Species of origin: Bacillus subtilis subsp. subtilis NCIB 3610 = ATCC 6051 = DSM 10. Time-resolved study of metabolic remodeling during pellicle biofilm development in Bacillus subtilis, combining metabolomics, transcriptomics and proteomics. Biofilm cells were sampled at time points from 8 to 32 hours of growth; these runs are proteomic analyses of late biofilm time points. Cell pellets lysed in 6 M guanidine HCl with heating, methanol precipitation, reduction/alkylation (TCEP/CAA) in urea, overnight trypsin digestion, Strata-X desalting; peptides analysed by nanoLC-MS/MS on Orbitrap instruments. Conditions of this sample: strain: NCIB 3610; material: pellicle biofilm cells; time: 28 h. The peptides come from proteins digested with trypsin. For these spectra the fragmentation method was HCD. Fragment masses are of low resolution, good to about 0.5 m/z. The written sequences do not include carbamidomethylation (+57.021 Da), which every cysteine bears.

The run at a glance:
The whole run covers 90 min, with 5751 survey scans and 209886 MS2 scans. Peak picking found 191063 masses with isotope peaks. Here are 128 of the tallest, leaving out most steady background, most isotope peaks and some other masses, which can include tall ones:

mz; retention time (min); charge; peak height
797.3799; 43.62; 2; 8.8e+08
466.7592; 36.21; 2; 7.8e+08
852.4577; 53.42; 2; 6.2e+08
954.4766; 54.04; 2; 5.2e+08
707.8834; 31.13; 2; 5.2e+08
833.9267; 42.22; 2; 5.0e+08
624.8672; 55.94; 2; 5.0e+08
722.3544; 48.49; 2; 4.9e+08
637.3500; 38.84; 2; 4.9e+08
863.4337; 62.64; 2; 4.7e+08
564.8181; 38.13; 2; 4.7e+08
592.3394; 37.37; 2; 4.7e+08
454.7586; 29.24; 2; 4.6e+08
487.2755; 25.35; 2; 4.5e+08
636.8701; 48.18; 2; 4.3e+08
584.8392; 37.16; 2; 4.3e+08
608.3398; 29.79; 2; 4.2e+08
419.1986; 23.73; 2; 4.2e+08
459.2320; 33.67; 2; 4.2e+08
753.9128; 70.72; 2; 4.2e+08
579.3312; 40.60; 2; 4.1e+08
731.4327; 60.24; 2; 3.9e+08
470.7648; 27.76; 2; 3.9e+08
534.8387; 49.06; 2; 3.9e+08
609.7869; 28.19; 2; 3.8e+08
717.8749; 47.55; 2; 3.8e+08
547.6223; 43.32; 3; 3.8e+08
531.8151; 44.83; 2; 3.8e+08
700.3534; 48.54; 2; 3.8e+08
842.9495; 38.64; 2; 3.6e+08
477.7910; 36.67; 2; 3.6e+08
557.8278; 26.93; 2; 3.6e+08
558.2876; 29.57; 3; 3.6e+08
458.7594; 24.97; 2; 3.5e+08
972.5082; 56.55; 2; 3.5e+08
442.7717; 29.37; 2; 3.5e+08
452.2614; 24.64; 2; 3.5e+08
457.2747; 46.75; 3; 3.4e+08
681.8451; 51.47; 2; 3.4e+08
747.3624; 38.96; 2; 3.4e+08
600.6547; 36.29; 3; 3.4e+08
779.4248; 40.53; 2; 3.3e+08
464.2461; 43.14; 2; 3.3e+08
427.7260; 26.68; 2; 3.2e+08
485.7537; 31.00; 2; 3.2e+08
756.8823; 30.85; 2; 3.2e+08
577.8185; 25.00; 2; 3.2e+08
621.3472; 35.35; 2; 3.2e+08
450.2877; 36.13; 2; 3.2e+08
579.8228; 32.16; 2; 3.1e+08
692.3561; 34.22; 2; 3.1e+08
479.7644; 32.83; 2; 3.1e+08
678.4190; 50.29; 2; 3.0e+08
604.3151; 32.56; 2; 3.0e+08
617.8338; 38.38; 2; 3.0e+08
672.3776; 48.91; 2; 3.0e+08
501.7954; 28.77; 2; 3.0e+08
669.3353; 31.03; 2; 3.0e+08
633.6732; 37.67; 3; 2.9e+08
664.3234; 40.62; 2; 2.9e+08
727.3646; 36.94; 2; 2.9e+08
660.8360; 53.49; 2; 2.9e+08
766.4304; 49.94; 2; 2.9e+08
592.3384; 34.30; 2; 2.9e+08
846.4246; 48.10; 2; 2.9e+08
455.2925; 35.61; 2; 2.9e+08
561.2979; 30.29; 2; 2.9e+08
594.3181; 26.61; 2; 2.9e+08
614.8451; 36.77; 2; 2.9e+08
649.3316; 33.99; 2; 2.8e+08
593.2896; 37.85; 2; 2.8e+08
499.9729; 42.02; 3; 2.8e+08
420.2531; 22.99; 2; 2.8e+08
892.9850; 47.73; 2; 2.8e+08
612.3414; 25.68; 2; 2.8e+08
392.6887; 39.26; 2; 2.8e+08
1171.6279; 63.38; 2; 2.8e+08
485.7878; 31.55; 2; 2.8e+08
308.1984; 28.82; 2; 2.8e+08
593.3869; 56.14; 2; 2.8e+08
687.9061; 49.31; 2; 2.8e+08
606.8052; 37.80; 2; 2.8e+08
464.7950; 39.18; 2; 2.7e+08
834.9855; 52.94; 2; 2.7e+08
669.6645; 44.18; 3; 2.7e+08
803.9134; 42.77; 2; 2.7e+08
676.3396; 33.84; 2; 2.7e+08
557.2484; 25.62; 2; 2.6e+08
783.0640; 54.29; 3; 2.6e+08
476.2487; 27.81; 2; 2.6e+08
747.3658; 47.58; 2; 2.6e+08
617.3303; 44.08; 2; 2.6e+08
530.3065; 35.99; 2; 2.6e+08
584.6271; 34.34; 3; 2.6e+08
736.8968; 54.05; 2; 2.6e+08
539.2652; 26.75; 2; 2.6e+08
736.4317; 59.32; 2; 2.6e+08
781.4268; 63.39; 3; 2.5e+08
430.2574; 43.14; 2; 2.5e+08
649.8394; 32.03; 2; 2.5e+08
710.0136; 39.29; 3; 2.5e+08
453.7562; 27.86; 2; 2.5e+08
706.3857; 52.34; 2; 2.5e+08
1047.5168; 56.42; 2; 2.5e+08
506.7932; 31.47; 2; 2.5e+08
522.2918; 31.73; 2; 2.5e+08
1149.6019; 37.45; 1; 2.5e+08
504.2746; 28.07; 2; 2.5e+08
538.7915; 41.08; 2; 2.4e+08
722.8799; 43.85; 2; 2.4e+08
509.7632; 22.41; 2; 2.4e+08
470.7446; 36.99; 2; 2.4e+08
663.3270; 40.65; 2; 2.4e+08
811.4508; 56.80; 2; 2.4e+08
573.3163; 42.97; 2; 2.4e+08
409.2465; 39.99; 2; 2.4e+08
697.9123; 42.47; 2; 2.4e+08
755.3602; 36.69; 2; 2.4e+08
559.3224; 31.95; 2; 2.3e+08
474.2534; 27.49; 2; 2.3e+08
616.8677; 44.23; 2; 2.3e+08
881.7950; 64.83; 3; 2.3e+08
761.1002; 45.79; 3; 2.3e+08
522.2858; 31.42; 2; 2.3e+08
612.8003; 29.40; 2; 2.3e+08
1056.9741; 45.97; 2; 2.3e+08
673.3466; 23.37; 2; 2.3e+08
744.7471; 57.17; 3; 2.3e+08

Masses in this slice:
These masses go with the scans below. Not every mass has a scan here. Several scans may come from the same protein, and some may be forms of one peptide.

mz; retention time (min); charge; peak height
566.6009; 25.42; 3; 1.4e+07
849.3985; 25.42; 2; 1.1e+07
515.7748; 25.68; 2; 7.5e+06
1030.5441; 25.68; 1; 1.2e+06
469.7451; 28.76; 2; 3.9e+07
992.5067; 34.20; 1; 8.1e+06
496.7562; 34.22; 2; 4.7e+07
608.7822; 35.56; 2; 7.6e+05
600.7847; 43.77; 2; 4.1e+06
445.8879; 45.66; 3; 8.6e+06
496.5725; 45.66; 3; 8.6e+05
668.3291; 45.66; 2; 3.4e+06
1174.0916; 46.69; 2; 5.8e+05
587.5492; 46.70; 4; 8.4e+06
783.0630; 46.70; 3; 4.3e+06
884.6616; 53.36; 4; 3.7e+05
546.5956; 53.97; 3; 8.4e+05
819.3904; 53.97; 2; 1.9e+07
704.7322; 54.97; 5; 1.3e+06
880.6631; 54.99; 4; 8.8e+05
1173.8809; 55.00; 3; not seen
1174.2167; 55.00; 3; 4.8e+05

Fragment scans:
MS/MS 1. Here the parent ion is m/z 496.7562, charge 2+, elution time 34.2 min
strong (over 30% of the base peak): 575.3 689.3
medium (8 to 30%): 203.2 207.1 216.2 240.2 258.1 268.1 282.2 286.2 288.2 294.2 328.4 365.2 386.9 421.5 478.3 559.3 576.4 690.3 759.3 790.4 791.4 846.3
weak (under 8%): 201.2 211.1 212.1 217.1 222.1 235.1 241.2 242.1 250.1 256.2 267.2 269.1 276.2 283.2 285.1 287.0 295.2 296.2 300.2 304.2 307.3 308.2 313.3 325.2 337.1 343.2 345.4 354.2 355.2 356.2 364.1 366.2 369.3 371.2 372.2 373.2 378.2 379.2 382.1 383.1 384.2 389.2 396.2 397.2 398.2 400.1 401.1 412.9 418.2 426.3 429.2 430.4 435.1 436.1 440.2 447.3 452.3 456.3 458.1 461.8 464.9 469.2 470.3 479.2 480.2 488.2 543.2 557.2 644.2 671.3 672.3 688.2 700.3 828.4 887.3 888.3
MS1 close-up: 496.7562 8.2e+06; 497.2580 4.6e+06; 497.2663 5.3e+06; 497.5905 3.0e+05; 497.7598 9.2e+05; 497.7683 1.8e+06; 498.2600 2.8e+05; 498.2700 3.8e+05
Peptide matches:
- DSTNPLAFK | high
From: Xylose isomerase (xylA, P0CI80)
Fragment ions: 575.3 y5 | 689.3 y6 | 790.4 y7 | 365.2 y3 | 294.2 y2 | 286.2 b3-H2O | 576.4 y5 isotope | 846.3 b8 | 288.2 y5++ | 478.3 y4 | 690.3 y6 isotope | 791.4 y7 isotope | 366.2 y3 isotope | 400.1 b4-H2O | 672.3 y6-NH3 | 418.2 b4 | 828.4 b8-H2O | 304.2 b3

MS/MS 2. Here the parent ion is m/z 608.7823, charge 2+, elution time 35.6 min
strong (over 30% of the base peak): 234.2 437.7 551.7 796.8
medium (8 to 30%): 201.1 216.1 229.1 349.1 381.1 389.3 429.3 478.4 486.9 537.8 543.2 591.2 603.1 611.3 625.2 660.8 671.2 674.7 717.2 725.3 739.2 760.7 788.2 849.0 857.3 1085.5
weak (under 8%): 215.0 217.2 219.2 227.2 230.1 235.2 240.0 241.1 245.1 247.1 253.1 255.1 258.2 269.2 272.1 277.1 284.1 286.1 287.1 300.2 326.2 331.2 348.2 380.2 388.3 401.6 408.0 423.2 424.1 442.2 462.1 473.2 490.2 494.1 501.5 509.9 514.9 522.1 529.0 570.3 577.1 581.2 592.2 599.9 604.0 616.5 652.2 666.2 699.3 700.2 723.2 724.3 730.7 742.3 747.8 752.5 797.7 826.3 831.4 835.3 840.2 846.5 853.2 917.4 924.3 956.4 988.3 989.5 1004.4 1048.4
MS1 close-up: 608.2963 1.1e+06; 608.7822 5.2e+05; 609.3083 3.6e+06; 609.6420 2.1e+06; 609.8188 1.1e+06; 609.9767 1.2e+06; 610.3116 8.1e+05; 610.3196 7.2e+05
Peptide matches:
- VEAAFEM[Oxidation]FEK | fairly high
From: Xylose isomerase (xylA, P0CI80)
Fragment ions: 229.1 b2 | 201.1 a2 | 570.3 y4 | 988.3 y8 | 423.2 y3 | 846.5 y6 | 300.2 b3 | 989.5 y8 isotope | 272.1 a3 | 699.3 y5 | 917.4 y7

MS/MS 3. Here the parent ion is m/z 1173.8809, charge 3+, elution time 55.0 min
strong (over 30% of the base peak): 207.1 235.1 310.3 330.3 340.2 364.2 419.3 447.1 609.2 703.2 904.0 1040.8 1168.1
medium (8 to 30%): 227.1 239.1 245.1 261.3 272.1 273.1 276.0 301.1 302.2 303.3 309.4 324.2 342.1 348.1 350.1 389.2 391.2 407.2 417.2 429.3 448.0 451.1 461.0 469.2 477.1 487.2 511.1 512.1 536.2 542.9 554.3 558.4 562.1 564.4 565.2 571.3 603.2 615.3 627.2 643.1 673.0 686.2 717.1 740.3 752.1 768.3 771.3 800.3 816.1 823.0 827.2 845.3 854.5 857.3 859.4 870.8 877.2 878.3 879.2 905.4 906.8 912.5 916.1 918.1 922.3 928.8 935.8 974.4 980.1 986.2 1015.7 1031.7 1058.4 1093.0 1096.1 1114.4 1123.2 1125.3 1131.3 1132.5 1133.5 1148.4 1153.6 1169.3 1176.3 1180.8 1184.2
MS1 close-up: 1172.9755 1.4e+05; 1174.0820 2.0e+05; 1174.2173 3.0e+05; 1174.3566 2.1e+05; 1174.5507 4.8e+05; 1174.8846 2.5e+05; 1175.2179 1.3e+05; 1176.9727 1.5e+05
Peptide matches:
- FSIAYWHTFTADGTDVFGAATMQRPWDHYK | high
From: Xylose isomerase (xylA, P0CI80)
Fragment ions: 447.1 y3 | 1168.1 precursor-H2O+++ | 235.1 b2 | 1040.8 y18++ | 419.3 b4 | 207.1 a2 | 330.3 b3-H2O | 904.0 y15++ | 310.3 y2 | 905.4 b7 | 348.1 b3 | 1184.2 y21++ | 845.3 y6 | 1153.6 b9 | 429.3 y3-H2O | 562.1 y4 | 1133.5 y20++ | 768.3 b6 | 857.3 b15++ | 448.0 y3 isotope

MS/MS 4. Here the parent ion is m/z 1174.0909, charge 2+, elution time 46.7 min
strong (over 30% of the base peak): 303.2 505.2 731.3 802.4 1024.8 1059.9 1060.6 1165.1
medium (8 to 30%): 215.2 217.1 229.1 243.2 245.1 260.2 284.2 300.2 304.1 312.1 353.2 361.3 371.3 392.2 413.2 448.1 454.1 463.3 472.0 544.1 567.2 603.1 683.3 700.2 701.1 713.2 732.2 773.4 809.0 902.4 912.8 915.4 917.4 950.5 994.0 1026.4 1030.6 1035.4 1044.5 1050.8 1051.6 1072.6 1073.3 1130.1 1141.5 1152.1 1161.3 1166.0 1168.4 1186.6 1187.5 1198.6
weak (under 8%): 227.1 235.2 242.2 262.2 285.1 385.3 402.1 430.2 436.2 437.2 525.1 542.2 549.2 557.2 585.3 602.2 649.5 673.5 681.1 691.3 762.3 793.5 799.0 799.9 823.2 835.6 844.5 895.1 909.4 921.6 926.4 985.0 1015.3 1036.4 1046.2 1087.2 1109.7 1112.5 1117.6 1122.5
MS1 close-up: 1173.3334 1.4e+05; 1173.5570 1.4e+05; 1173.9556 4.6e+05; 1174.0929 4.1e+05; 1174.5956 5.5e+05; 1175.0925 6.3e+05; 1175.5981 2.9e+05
Peptide matches:
- LDAPFFAFHDRDIAPEGSTLK | high
From: Xylose isomerase (xylA, P0CI80)
Fragment ions: 1059.9 y19++ | 731.3 y7 | 1024.8 y18++ | 505.2 y5 | 802.4 y8 | 1165.1 precursor-H2O++ | 300.2 b3 | 1186.6 y11 | 448.1 y4 | 915.4 y9 | 732.2 y7 isotope | 260.2 y2 | 243.2 y2-NH3 | 361.3 y3 | 229.1 b2 | 1187.5 y11 isotope | 1161.3 b10 | 1030.6 y10 | 902.4 y16++ | 544.1 b5 | 762.3 b7 | 1117.6 y20++ | 691.3 b6 | 909.4 b8 | 793.5 y14++ | 430.2 y4-H2O | 242.2 y2-H2O

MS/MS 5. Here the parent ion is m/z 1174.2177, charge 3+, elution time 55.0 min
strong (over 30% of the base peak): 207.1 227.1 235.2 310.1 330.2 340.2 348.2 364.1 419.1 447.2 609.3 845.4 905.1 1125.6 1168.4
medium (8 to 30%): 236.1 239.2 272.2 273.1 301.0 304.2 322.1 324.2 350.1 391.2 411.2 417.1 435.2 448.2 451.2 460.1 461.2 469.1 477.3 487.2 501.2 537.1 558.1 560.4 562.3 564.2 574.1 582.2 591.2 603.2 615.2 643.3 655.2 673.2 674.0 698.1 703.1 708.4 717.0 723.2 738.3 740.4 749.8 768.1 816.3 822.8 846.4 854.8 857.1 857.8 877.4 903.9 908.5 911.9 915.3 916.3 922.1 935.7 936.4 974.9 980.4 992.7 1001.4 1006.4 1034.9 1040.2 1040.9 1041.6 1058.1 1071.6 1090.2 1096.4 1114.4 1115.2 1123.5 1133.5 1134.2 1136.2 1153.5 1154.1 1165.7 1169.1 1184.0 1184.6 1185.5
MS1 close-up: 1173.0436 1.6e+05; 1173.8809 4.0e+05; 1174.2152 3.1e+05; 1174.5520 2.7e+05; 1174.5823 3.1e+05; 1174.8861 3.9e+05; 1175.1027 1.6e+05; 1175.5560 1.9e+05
Peptide matches:
- FSIAYWHTFTADGTDVFGAATMQRPWDHYK picked at isotope +1 | high
From: Xylose isomerase (xylA, P0CI80)
Fragment ions: 235.2 b2 | 447.2 y3 | 330.2 b3-H2O | 310.1 y2 | 207.1 a2 | 419.1 b4 | 348.2 b3 | 845.4 y6 | 905.1 b7 | 980.4 b17++ or y25+++ | 448.2 y3 isotope | 846.4 y6 isotope | 1133.5 y20++ | 1006.4 b8 | 562.3 y4 | 1184.0 y21++ | 582.2 b5 | 903.9 y15++ | 1153.5 b9 | 1001.4 y7

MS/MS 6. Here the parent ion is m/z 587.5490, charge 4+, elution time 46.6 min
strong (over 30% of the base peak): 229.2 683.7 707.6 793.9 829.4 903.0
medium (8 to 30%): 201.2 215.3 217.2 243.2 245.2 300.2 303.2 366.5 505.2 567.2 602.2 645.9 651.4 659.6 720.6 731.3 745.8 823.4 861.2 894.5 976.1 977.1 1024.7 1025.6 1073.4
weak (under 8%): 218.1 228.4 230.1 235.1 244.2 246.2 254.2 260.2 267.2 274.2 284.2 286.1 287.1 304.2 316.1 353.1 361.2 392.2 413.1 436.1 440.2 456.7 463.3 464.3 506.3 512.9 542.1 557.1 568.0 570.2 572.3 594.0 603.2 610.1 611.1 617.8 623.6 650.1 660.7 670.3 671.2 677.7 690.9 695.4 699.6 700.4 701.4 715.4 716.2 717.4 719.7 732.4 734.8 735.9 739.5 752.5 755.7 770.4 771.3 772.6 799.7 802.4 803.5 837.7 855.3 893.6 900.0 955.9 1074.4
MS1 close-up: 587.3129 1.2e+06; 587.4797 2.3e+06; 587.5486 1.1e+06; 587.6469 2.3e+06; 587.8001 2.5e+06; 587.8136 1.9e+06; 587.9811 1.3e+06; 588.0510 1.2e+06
Same neutral mass as scan 4, at another charge and at about the same time. Recurring here: scan 4's b3, y2, y3, y5, y7, y8, y14++ and y18++.
Peptide matches:
- LDAPFFAFHDRDIAPEGSTLK | high
From: Xylose isomerase (xylA, P0CI80)
Fragment ions: 683.7 y18+++ | 229.2 b2 | 793.9 y14++ | 976.1 y17++ | 651.4 y12++ or y17+++ | 731.3 y7 | 201.2 a2 | 366.5 y7++ | 659.6 b11++ | 1024.7 y18++ | 300.2 b3 | 243.2 y2-NH3 | 602.2 y16+++ | 505.2 y5 | 732.4 y7 isotope | 802.4 y8 | 260.2 y2 | 506.3 y5 isotope | 361.2 y3

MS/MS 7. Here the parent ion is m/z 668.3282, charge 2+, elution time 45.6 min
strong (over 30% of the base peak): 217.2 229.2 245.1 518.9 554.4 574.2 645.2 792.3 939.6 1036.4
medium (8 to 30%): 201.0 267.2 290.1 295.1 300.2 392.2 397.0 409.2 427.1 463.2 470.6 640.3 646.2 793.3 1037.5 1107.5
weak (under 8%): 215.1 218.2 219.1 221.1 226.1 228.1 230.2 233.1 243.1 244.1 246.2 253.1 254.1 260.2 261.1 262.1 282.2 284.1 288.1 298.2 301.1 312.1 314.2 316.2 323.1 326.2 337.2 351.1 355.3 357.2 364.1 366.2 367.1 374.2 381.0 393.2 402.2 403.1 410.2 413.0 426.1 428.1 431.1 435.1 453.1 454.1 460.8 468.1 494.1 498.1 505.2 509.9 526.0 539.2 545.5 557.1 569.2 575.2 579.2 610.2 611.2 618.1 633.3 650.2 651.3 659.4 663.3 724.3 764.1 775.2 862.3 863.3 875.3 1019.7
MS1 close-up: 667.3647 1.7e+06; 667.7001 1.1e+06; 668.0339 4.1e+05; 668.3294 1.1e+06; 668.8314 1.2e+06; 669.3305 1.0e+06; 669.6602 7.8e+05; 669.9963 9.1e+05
Against scan 6, this peptide measures about 1011.53 Da lighter. Recurring here: scan 6's b2 and b3. Shifted by that mass, divided by the ion's charge: that scan's y17++ to 470.6 (y7++ here), y18++ to 518.9 (y8++ here).
Peptide matches:
- LDAPFFAFHDR | high
From: Xylose isomerase (xylA, P0CI80)
Fragment ions: 518.9 y8++ | 792.3 y6 | 229.2 b2 | 1036.4 y8 | 939.6 y7 | 645.2 y5 | 554.4 y9++ | 574.2 y4 | 1037.5 y8 isotope | 409.2 y3-H2O | 793.3 y6 isotope | 427.1 y3 | 470.6 y7++ | 300.2 b3 | 397.0 b4 or y6++ | 201.0 a2 | 646.2 y5 isotope | 1107.5 y9 | 290.1 y2 | 575.2 y4 isotope | 282.2 b3-H2O | 428.1 y3 isotope

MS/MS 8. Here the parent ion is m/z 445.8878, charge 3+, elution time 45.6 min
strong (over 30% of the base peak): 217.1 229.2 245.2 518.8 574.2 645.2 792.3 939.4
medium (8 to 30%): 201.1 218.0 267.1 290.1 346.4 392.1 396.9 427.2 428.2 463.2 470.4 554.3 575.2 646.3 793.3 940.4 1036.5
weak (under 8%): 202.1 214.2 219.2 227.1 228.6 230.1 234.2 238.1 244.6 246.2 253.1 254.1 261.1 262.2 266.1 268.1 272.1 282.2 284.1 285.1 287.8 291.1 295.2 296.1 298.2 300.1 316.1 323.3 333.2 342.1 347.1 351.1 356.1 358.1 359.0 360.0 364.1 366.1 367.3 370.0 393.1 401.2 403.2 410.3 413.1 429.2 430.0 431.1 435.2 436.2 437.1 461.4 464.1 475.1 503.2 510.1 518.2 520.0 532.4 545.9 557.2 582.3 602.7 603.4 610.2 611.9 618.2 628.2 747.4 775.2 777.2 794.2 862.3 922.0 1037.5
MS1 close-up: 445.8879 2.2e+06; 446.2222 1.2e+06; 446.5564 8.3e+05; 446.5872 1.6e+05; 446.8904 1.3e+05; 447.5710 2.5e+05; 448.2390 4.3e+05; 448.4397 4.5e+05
Same neutral mass as scan 7, at another charge and at about the same time. The peaks in common include that scan's y4, y5, y6, y7, y7++, y8, y8++ and y9++.
Peptide matches:
- LDAPFFAFHDR | high
From: Xylose isomerase (xylA, P0CI80)
Fragment ions: 518.8 y8++ | 792.3 y6 | 645.2 y5 | 229.2 b2 | 939.4 y7 | 574.2 y4 | 470.4 y7++ | 793.3 y6 isotope | 427.2 y3 | 201.1 a2 | 554.3 y9++ | 346.4 b6++ or y8+++ | 396.9 y6++ | 940.4 y7 isotope | 646.3 y5 isotope | 1036.5 y8 | 290.1 y2 | 575.2 y4 isotope | 428.2 y3 isotope | 611.9 y10++ | 323.3 y5++ | 300.1 b3 | 1037.5 y8 isotope | 282.2 b3-H2O

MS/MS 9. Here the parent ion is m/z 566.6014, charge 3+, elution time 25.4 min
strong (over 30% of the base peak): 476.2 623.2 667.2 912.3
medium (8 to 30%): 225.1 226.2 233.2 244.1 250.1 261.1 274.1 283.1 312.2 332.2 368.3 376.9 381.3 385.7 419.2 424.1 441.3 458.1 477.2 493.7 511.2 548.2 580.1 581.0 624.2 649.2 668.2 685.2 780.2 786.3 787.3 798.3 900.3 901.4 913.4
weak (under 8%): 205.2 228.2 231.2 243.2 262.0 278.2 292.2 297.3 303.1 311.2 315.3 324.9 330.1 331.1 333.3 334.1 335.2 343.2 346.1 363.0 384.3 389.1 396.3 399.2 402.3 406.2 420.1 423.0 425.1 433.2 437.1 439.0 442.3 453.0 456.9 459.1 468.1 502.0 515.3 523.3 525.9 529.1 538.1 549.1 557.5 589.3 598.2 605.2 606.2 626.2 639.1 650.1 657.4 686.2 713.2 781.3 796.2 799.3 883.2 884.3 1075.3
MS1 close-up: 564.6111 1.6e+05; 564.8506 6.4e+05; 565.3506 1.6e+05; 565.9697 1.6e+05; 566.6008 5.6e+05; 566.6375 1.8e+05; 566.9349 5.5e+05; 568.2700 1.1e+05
Peptide matches:
- AQSHSSSINYFGSANK | high
From: Xylose isomerase (xylA, P0CI80)
Fragment ions: 476.2 y5 | 623.2 y6 | 912.3 b9 | 667.2 b7-H2O | 261.1 y2 | 685.2 b7 | 477.2 y5 isotope | 780.2 b8-H2O | 786.3 y7 | 798.3 b8 | 913.4 b9 isotope | 900.3 y8 | 458.1 y5-H2O | 332.2 y3 | 624.2 y6 isotope | 419.2 y4 | 511.2 b5 | 580.1 b6-H2O | 312.2 y6++ | 424.1 b4 | 787.3 y7 isotope | 901.4 y8 isotope | 686.2 b7 isotope | 598.2 b6 | 1075.3 b10 | 799.3 b8 isotope | 606.2 y6-NH3 | 605.2 y6-H2O

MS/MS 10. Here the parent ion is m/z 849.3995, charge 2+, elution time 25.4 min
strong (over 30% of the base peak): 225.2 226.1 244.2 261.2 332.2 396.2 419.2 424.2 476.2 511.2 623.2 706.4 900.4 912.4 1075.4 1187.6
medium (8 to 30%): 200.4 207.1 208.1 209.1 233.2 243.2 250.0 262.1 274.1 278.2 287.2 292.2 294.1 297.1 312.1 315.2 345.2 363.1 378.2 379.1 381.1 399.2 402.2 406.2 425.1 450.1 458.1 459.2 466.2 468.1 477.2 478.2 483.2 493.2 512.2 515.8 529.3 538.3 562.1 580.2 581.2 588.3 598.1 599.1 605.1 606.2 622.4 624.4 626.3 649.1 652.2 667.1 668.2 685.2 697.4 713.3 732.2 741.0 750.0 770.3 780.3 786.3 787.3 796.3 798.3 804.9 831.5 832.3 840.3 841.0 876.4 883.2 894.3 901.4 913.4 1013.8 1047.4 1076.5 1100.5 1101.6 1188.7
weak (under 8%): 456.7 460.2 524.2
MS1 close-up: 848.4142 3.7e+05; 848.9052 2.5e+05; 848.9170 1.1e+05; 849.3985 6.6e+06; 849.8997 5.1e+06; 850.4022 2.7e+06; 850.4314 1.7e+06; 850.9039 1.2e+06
Same neutral mass as scan 9, at another charge and at about the same time. Shared peaks include that scan's b10, y2, y3, y4, y5, y6, y7 and y8.
Peptide matches:
- AQSHSSSINYFGSANK | high
From: Xylose isomerase (xylA, P0CI80)
Fragment ions: 476.2 y5 | 261.2 y2 | 623.2 y6 | 1187.6 y11 | 424.2 b4 | 912.4 b9 | 900.4 y8 | 511.2 b5 | 1075.4 b10 | 332.2 y3 | 419.2 y4 | 396.2 a4 | 706.4 y13++ | 750.0 y14++ | 786.3 y7 | 406.2 b4-H2O | 580.2 b6-H2O | 780.3 b8-H2O | 798.3 b8 | 1100.5 y10 | 1188.7 y11 isotope | 598.1 b6 | 685.2 b7 | 477.2 y5 isotope | 1076.5 b10 isotope | 287.2 b3 | 840.3 precursor-H2O++ | 483.2 a5 | 493.2 b5-H2O | 1101.6 y10 isotope | 425.1 b4 isotope | 459.2 y5-NH3 | 913.4 b9 isotope | 894.3 b9-H2O | 901.4 y8 isotope | 599.1 b6 isotope | 512.2 b5 isotope | 787.3 y7 isotope | 402.2 y4-NH3 | 456.7 b9++

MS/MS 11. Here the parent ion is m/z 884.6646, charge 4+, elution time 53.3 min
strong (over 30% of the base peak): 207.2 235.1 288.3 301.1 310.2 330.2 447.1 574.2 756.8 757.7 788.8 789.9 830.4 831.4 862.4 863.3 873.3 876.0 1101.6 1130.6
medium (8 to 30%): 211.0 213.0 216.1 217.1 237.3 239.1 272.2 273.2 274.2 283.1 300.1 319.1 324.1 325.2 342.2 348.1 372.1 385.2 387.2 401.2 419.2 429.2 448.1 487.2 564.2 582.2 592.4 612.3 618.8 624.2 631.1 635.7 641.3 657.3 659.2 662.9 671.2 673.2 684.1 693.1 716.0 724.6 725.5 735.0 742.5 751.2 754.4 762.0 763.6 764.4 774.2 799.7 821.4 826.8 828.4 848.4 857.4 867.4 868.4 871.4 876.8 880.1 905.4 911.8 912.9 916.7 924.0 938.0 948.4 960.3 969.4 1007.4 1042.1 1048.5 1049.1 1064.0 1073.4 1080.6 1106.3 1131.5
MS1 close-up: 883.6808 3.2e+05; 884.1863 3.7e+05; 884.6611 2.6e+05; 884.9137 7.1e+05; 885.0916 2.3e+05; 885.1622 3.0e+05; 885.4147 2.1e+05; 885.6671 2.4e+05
Compared with scan 3, the neutral mass is about 16.01 Da heavier. The peaks in common include that scan's b2, b3, b4, b7, b15++, y2 and y3. Shifted by that mass, divided by the ion's charge: that scan's y15++ to 911.8, y18++ to 1048.5.
Peptide matches:
- FSIAYWHTFTADGTDVFGAATM[Oxidation]QRPWDHYK | high
From: Xylose isomerase (xylA, P0CI80)
Fragment ions: 862.4 y14++ | 788.8 y13++ | 235.1 b2 | 330.2 b3-H2O | 447.1 y3 | 207.2 a2 | 310.2 y2 | 1130.6 b21++ or y29+++ | 1101.6 y28+++ | 429.2 y3-H2O | 969.4 y16++ | 348.1 b3 | 1106.3 y19++ | 1048.5 y18++ | 217.1 b2-H2O | 582.2 b5 | 401.2 b4-H2O | 564.2 b5-H2O | 857.4 b15++ | 419.2 b4 | 911.8 y15++ | 905.4 b7

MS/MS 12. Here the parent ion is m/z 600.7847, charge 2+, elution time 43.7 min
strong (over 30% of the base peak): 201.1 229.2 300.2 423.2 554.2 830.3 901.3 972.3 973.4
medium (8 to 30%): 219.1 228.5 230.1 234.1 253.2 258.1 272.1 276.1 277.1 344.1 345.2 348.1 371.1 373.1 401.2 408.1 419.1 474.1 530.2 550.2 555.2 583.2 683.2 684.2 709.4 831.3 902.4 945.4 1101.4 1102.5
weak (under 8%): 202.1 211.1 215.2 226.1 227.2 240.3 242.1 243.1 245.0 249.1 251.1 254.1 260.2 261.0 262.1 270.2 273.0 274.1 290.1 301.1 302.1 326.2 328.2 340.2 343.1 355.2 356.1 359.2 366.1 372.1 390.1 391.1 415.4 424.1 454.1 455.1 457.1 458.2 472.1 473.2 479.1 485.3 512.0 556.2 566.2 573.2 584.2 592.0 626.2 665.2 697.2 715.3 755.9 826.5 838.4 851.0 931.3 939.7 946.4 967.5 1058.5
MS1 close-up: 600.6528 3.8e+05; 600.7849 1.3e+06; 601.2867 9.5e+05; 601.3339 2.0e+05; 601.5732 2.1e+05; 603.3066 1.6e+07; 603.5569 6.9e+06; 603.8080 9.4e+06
Compared with scan 2, the neutral mass is about 16.00 Da lighter. Recurring here: that scan's b2, b3 and y3. Shifted by that mass: that scan's y4 to 554.2, y5 to 683.2, y6 to 830.3, y7 to 901.3, y8 to 972.3.
Peptide matches:
- VEAAFEMFEK | high
From: Xylose isomerase (xylA, P0CI80)
Fragment ions: 201.1 a2 | 229.2 b2 | 972.3 y8 | 973.4 y8 isotope | 830.3 y6 | 300.2 b3 | 554.2 y4 | 423.2 y3 | 901.3 y7 | 683.2 y5 | 1101.4 y9 | 902.4 y7 isotope | 831.3 y6 isotope | 276.1 y2 | 258.1 y2-H2O | 1102.5 y9 isotope | 555.2 y4 isotope | 371.1 b4 | 684.2 y5 isotope | 272.1 a3 | 665.2 y5-H2O | 424.1 y3 isotope | 343.1 a4 | 211.1 b2-H2O

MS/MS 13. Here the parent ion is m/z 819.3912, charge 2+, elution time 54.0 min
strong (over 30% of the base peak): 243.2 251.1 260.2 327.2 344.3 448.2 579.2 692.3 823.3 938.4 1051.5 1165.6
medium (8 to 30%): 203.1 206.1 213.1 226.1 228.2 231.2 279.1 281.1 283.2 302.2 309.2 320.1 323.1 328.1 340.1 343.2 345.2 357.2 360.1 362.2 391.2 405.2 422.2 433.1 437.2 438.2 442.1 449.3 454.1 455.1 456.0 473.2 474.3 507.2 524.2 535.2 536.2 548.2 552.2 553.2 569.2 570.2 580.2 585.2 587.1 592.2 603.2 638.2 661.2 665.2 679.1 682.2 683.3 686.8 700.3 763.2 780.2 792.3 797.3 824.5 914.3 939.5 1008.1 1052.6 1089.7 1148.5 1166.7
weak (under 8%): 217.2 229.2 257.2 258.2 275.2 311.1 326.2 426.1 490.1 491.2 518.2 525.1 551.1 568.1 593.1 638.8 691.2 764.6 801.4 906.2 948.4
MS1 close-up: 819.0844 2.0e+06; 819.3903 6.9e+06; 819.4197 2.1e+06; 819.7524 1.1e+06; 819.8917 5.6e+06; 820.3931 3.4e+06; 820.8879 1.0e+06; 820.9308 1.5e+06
Peptide matches:
- ETNQNLDMIMGMIK | high
From: Xylose isomerase (xylA, P0CI80)
Fragment ions: 938.4 y8 | 579.2 y5 | 448.2 y4 | 1165.6 y10 | 1051.5 y9 | 823.3 y7 | 692.3 y6 | 260.2 y2 | 327.2 b3-H2O | 939.5 y8 isotope | 1166.7 y10 isotope | 682.2 b6-H2O | 213.1 b2-H2O | 455.1 b4-H2O | 391.2 y3 | 569.2 b5-H2O | 1052.6 y9 isotope | 580.2 y5 isotope | 473.2 b4 | 1148.5 y10-NH3 | 231.2 b2 | 449.3 y4 isotope | 456.0 b4-H2O isotope | 587.1 b5 | 203.1 a2 | 797.3 b7-H2O | 700.3 b6

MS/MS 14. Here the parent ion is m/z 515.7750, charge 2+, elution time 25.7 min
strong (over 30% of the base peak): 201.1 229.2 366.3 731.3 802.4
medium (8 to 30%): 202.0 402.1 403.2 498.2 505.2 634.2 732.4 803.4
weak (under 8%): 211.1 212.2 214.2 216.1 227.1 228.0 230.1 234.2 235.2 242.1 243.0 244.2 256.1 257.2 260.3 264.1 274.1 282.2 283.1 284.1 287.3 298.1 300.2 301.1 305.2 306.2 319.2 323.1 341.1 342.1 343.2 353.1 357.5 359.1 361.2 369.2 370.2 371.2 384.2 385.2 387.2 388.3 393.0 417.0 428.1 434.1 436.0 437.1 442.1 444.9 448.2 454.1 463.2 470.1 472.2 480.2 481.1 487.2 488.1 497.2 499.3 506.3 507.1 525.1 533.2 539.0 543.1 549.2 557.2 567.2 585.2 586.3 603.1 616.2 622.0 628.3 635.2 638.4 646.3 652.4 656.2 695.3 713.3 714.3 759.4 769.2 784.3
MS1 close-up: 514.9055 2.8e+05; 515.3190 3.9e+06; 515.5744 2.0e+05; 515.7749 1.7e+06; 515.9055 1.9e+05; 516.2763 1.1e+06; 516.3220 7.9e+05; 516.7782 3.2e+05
Compared with scan 6, this peptide measures about 1316.63 Da lighter. Shared peaks include scan 6's y2, y3, y5, y7, y7++ and y8.
Peptide matches:
- DIAPEGSTLK | high
From: Xylose isomerase (xylA, P0CI80)
Fragment ions: 201.1 a2 | 731.3 y7 | 366.3 y7++ | 229.2 b2 | 802.4 y8 | 402.1 y8++ | 505.2 y5 | 634.2 y6 | 732.4 y7 isotope | 498.2 a5 | 803.4 y8 isotope | 300.2 b3 | 211.1 b2-H2O | 713.3 y7-H2O | 506.3 y5 isotope | 361.2 y3 | 369.2 a4 | 282.2 b3-H2O | 784.3 y8-H2O | 635.2 y6 isotope | 260.3 y2 | 448.2 y4 | 714.3 y7-H2O isotope

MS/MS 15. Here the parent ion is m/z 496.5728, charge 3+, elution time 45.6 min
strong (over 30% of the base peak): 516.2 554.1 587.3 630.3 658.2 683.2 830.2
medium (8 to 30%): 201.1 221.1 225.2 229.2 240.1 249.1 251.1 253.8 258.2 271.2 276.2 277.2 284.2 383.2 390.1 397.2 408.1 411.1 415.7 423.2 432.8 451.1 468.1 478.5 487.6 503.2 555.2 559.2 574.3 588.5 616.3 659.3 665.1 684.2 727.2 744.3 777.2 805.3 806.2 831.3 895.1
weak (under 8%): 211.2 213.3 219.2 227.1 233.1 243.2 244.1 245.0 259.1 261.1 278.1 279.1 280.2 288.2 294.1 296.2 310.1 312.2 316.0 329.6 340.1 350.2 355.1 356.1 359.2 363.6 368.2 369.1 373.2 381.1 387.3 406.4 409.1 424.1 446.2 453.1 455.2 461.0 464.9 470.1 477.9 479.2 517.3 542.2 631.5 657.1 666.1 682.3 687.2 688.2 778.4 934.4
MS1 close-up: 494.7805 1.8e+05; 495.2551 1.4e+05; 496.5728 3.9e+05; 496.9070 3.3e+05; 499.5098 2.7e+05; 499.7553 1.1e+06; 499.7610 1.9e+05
Against scan 12, this peptide measures about 287.14 Da heavier. The peaks in common include that scan's y2, y3, y4, y5 and y6. Moved by the same mass: scan 12's b2 to 516.2 (b4 here), b3 to 587.3 (b5 here), b4 to 658.2 (b6 here).
Peptide matches:
- MRVEAAFEMFEK | high
From: Xylose isomerase (xylA, P0CI80)
Fragment ions: 658.2 b6 | 587.3 b5 | 683.2 y5 | 554.1 y4 | 516.2 b4 | 830.2 y6 | 423.2 y3 | 659.3 b6 isotope | 276.2 y2 | 588.5 b5 isotope | 805.3 b7 | 831.3 y6 isotope | 555.2 y4 isotope | 684.2 y5 isotope | 415.7 y6++ | 468.1 b8++ | 806.2 b7 isotope | 451.1 y7++ | 934.4 b8 | 288.2 b2 | 387.3 b3 | 517.3 b4 isotope | 359.2 a3 | 424.1 y3 isotope

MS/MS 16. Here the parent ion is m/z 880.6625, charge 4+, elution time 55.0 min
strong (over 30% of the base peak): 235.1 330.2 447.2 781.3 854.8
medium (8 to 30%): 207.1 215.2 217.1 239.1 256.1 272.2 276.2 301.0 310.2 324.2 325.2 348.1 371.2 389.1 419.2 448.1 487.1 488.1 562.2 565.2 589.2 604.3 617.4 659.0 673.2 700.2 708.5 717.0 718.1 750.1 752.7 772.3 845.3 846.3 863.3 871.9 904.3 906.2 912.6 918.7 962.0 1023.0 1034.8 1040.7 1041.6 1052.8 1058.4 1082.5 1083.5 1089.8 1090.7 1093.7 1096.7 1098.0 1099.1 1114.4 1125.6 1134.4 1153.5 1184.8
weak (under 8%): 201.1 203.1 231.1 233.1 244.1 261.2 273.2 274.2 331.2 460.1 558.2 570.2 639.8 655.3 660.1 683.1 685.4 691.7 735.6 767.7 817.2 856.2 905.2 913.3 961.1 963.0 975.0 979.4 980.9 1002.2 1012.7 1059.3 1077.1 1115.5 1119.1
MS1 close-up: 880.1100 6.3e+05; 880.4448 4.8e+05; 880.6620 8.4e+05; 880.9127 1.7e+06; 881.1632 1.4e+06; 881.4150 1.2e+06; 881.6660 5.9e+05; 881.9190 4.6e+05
The same neutral mass as scan 3, at another charge and at about the same time. The peaks in common include that scan's b3, b4, b9, y2, y3, y4, y6 and y18++.
Peptide matches:
- FSIAYWHTFTADGTDVFGAATMQRPWDHYK | high
From: Xylose isomerase (xylA, P0CI80)
Fragment ions: 854.8 y14++ | 781.3 y13++ | 447.2 y3 | 235.1 b2 | 330.2 b3-H2O | 207.1 a2 | 310.2 y2 | 1040.7 y18++ | 845.3 y6 | 717.0 y11++ | 348.1 b3 | 217.1 b2-H2O | 448.1 y3 isotope | 1098.0 y19++ | 562.2 y4 | 1153.5 b9 | 419.2 b4

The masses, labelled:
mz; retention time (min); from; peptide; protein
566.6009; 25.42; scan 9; AQSHSSSINYFGSANK; xylA
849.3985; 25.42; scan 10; AQSHSSSINYFGSANK; xylA
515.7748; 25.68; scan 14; DIAPEGSTLK; xylA
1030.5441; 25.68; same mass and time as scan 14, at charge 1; DIAPEGSTLK; xylA
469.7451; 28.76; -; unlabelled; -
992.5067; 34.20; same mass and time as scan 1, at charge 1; DSTNPLAFK; xylA
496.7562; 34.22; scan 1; DSTNPLAFK; xylA
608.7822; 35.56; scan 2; VEAAFEM[Oxidation]FEK; xylA
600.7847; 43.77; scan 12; VEAAFEMFEK; xylA
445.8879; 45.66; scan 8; LDAPFFAFHDR; xylA
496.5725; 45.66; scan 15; MRVEAAFEMFEK; xylA
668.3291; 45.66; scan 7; LDAPFFAFHDR; xylA
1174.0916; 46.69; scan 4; LDAPFFAFHDRDIAPEGSTLK; xylA
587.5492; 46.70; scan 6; LDAPFFAFHDRDIAPEGSTLK; xylA
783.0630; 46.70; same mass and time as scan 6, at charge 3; LDAPFFAFHDRDIAPEGSTLK; xylA
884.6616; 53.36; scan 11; FSIAYWHTFTADGTDVFGAATM[Oxidation]QRPWDHYK; xylA
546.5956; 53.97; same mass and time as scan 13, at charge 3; ETNQNLDMIMGMIK; xylA
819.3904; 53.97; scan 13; ETNQNLDMIMGMIK; xylA
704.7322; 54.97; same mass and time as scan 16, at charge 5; FSIAYWHTFTADGTDVFGAATMQRPWDHYK; xylA
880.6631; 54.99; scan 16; FSIAYWHTFTADGTDVFGAATMQRPWDHYK; xylA
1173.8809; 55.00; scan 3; FSIAYWHTFTADGTDVFGAATMQRPWDHYK; xylA
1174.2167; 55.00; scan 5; FSIAYWHTFTADGTDVFGAATMQRPWDHYK picked at isotope +1; xylA

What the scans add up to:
- Scans 1, 2, 3, 4, 5, 6, 7, 8, 9, 10, 11, 12, 13, 14, 15 and 16: 9 peptides of Xylose isomerase (xylA, P0CI80). These scans cover residues 2-17, 24-32, 51-80 and 87-133 of its 445 residues.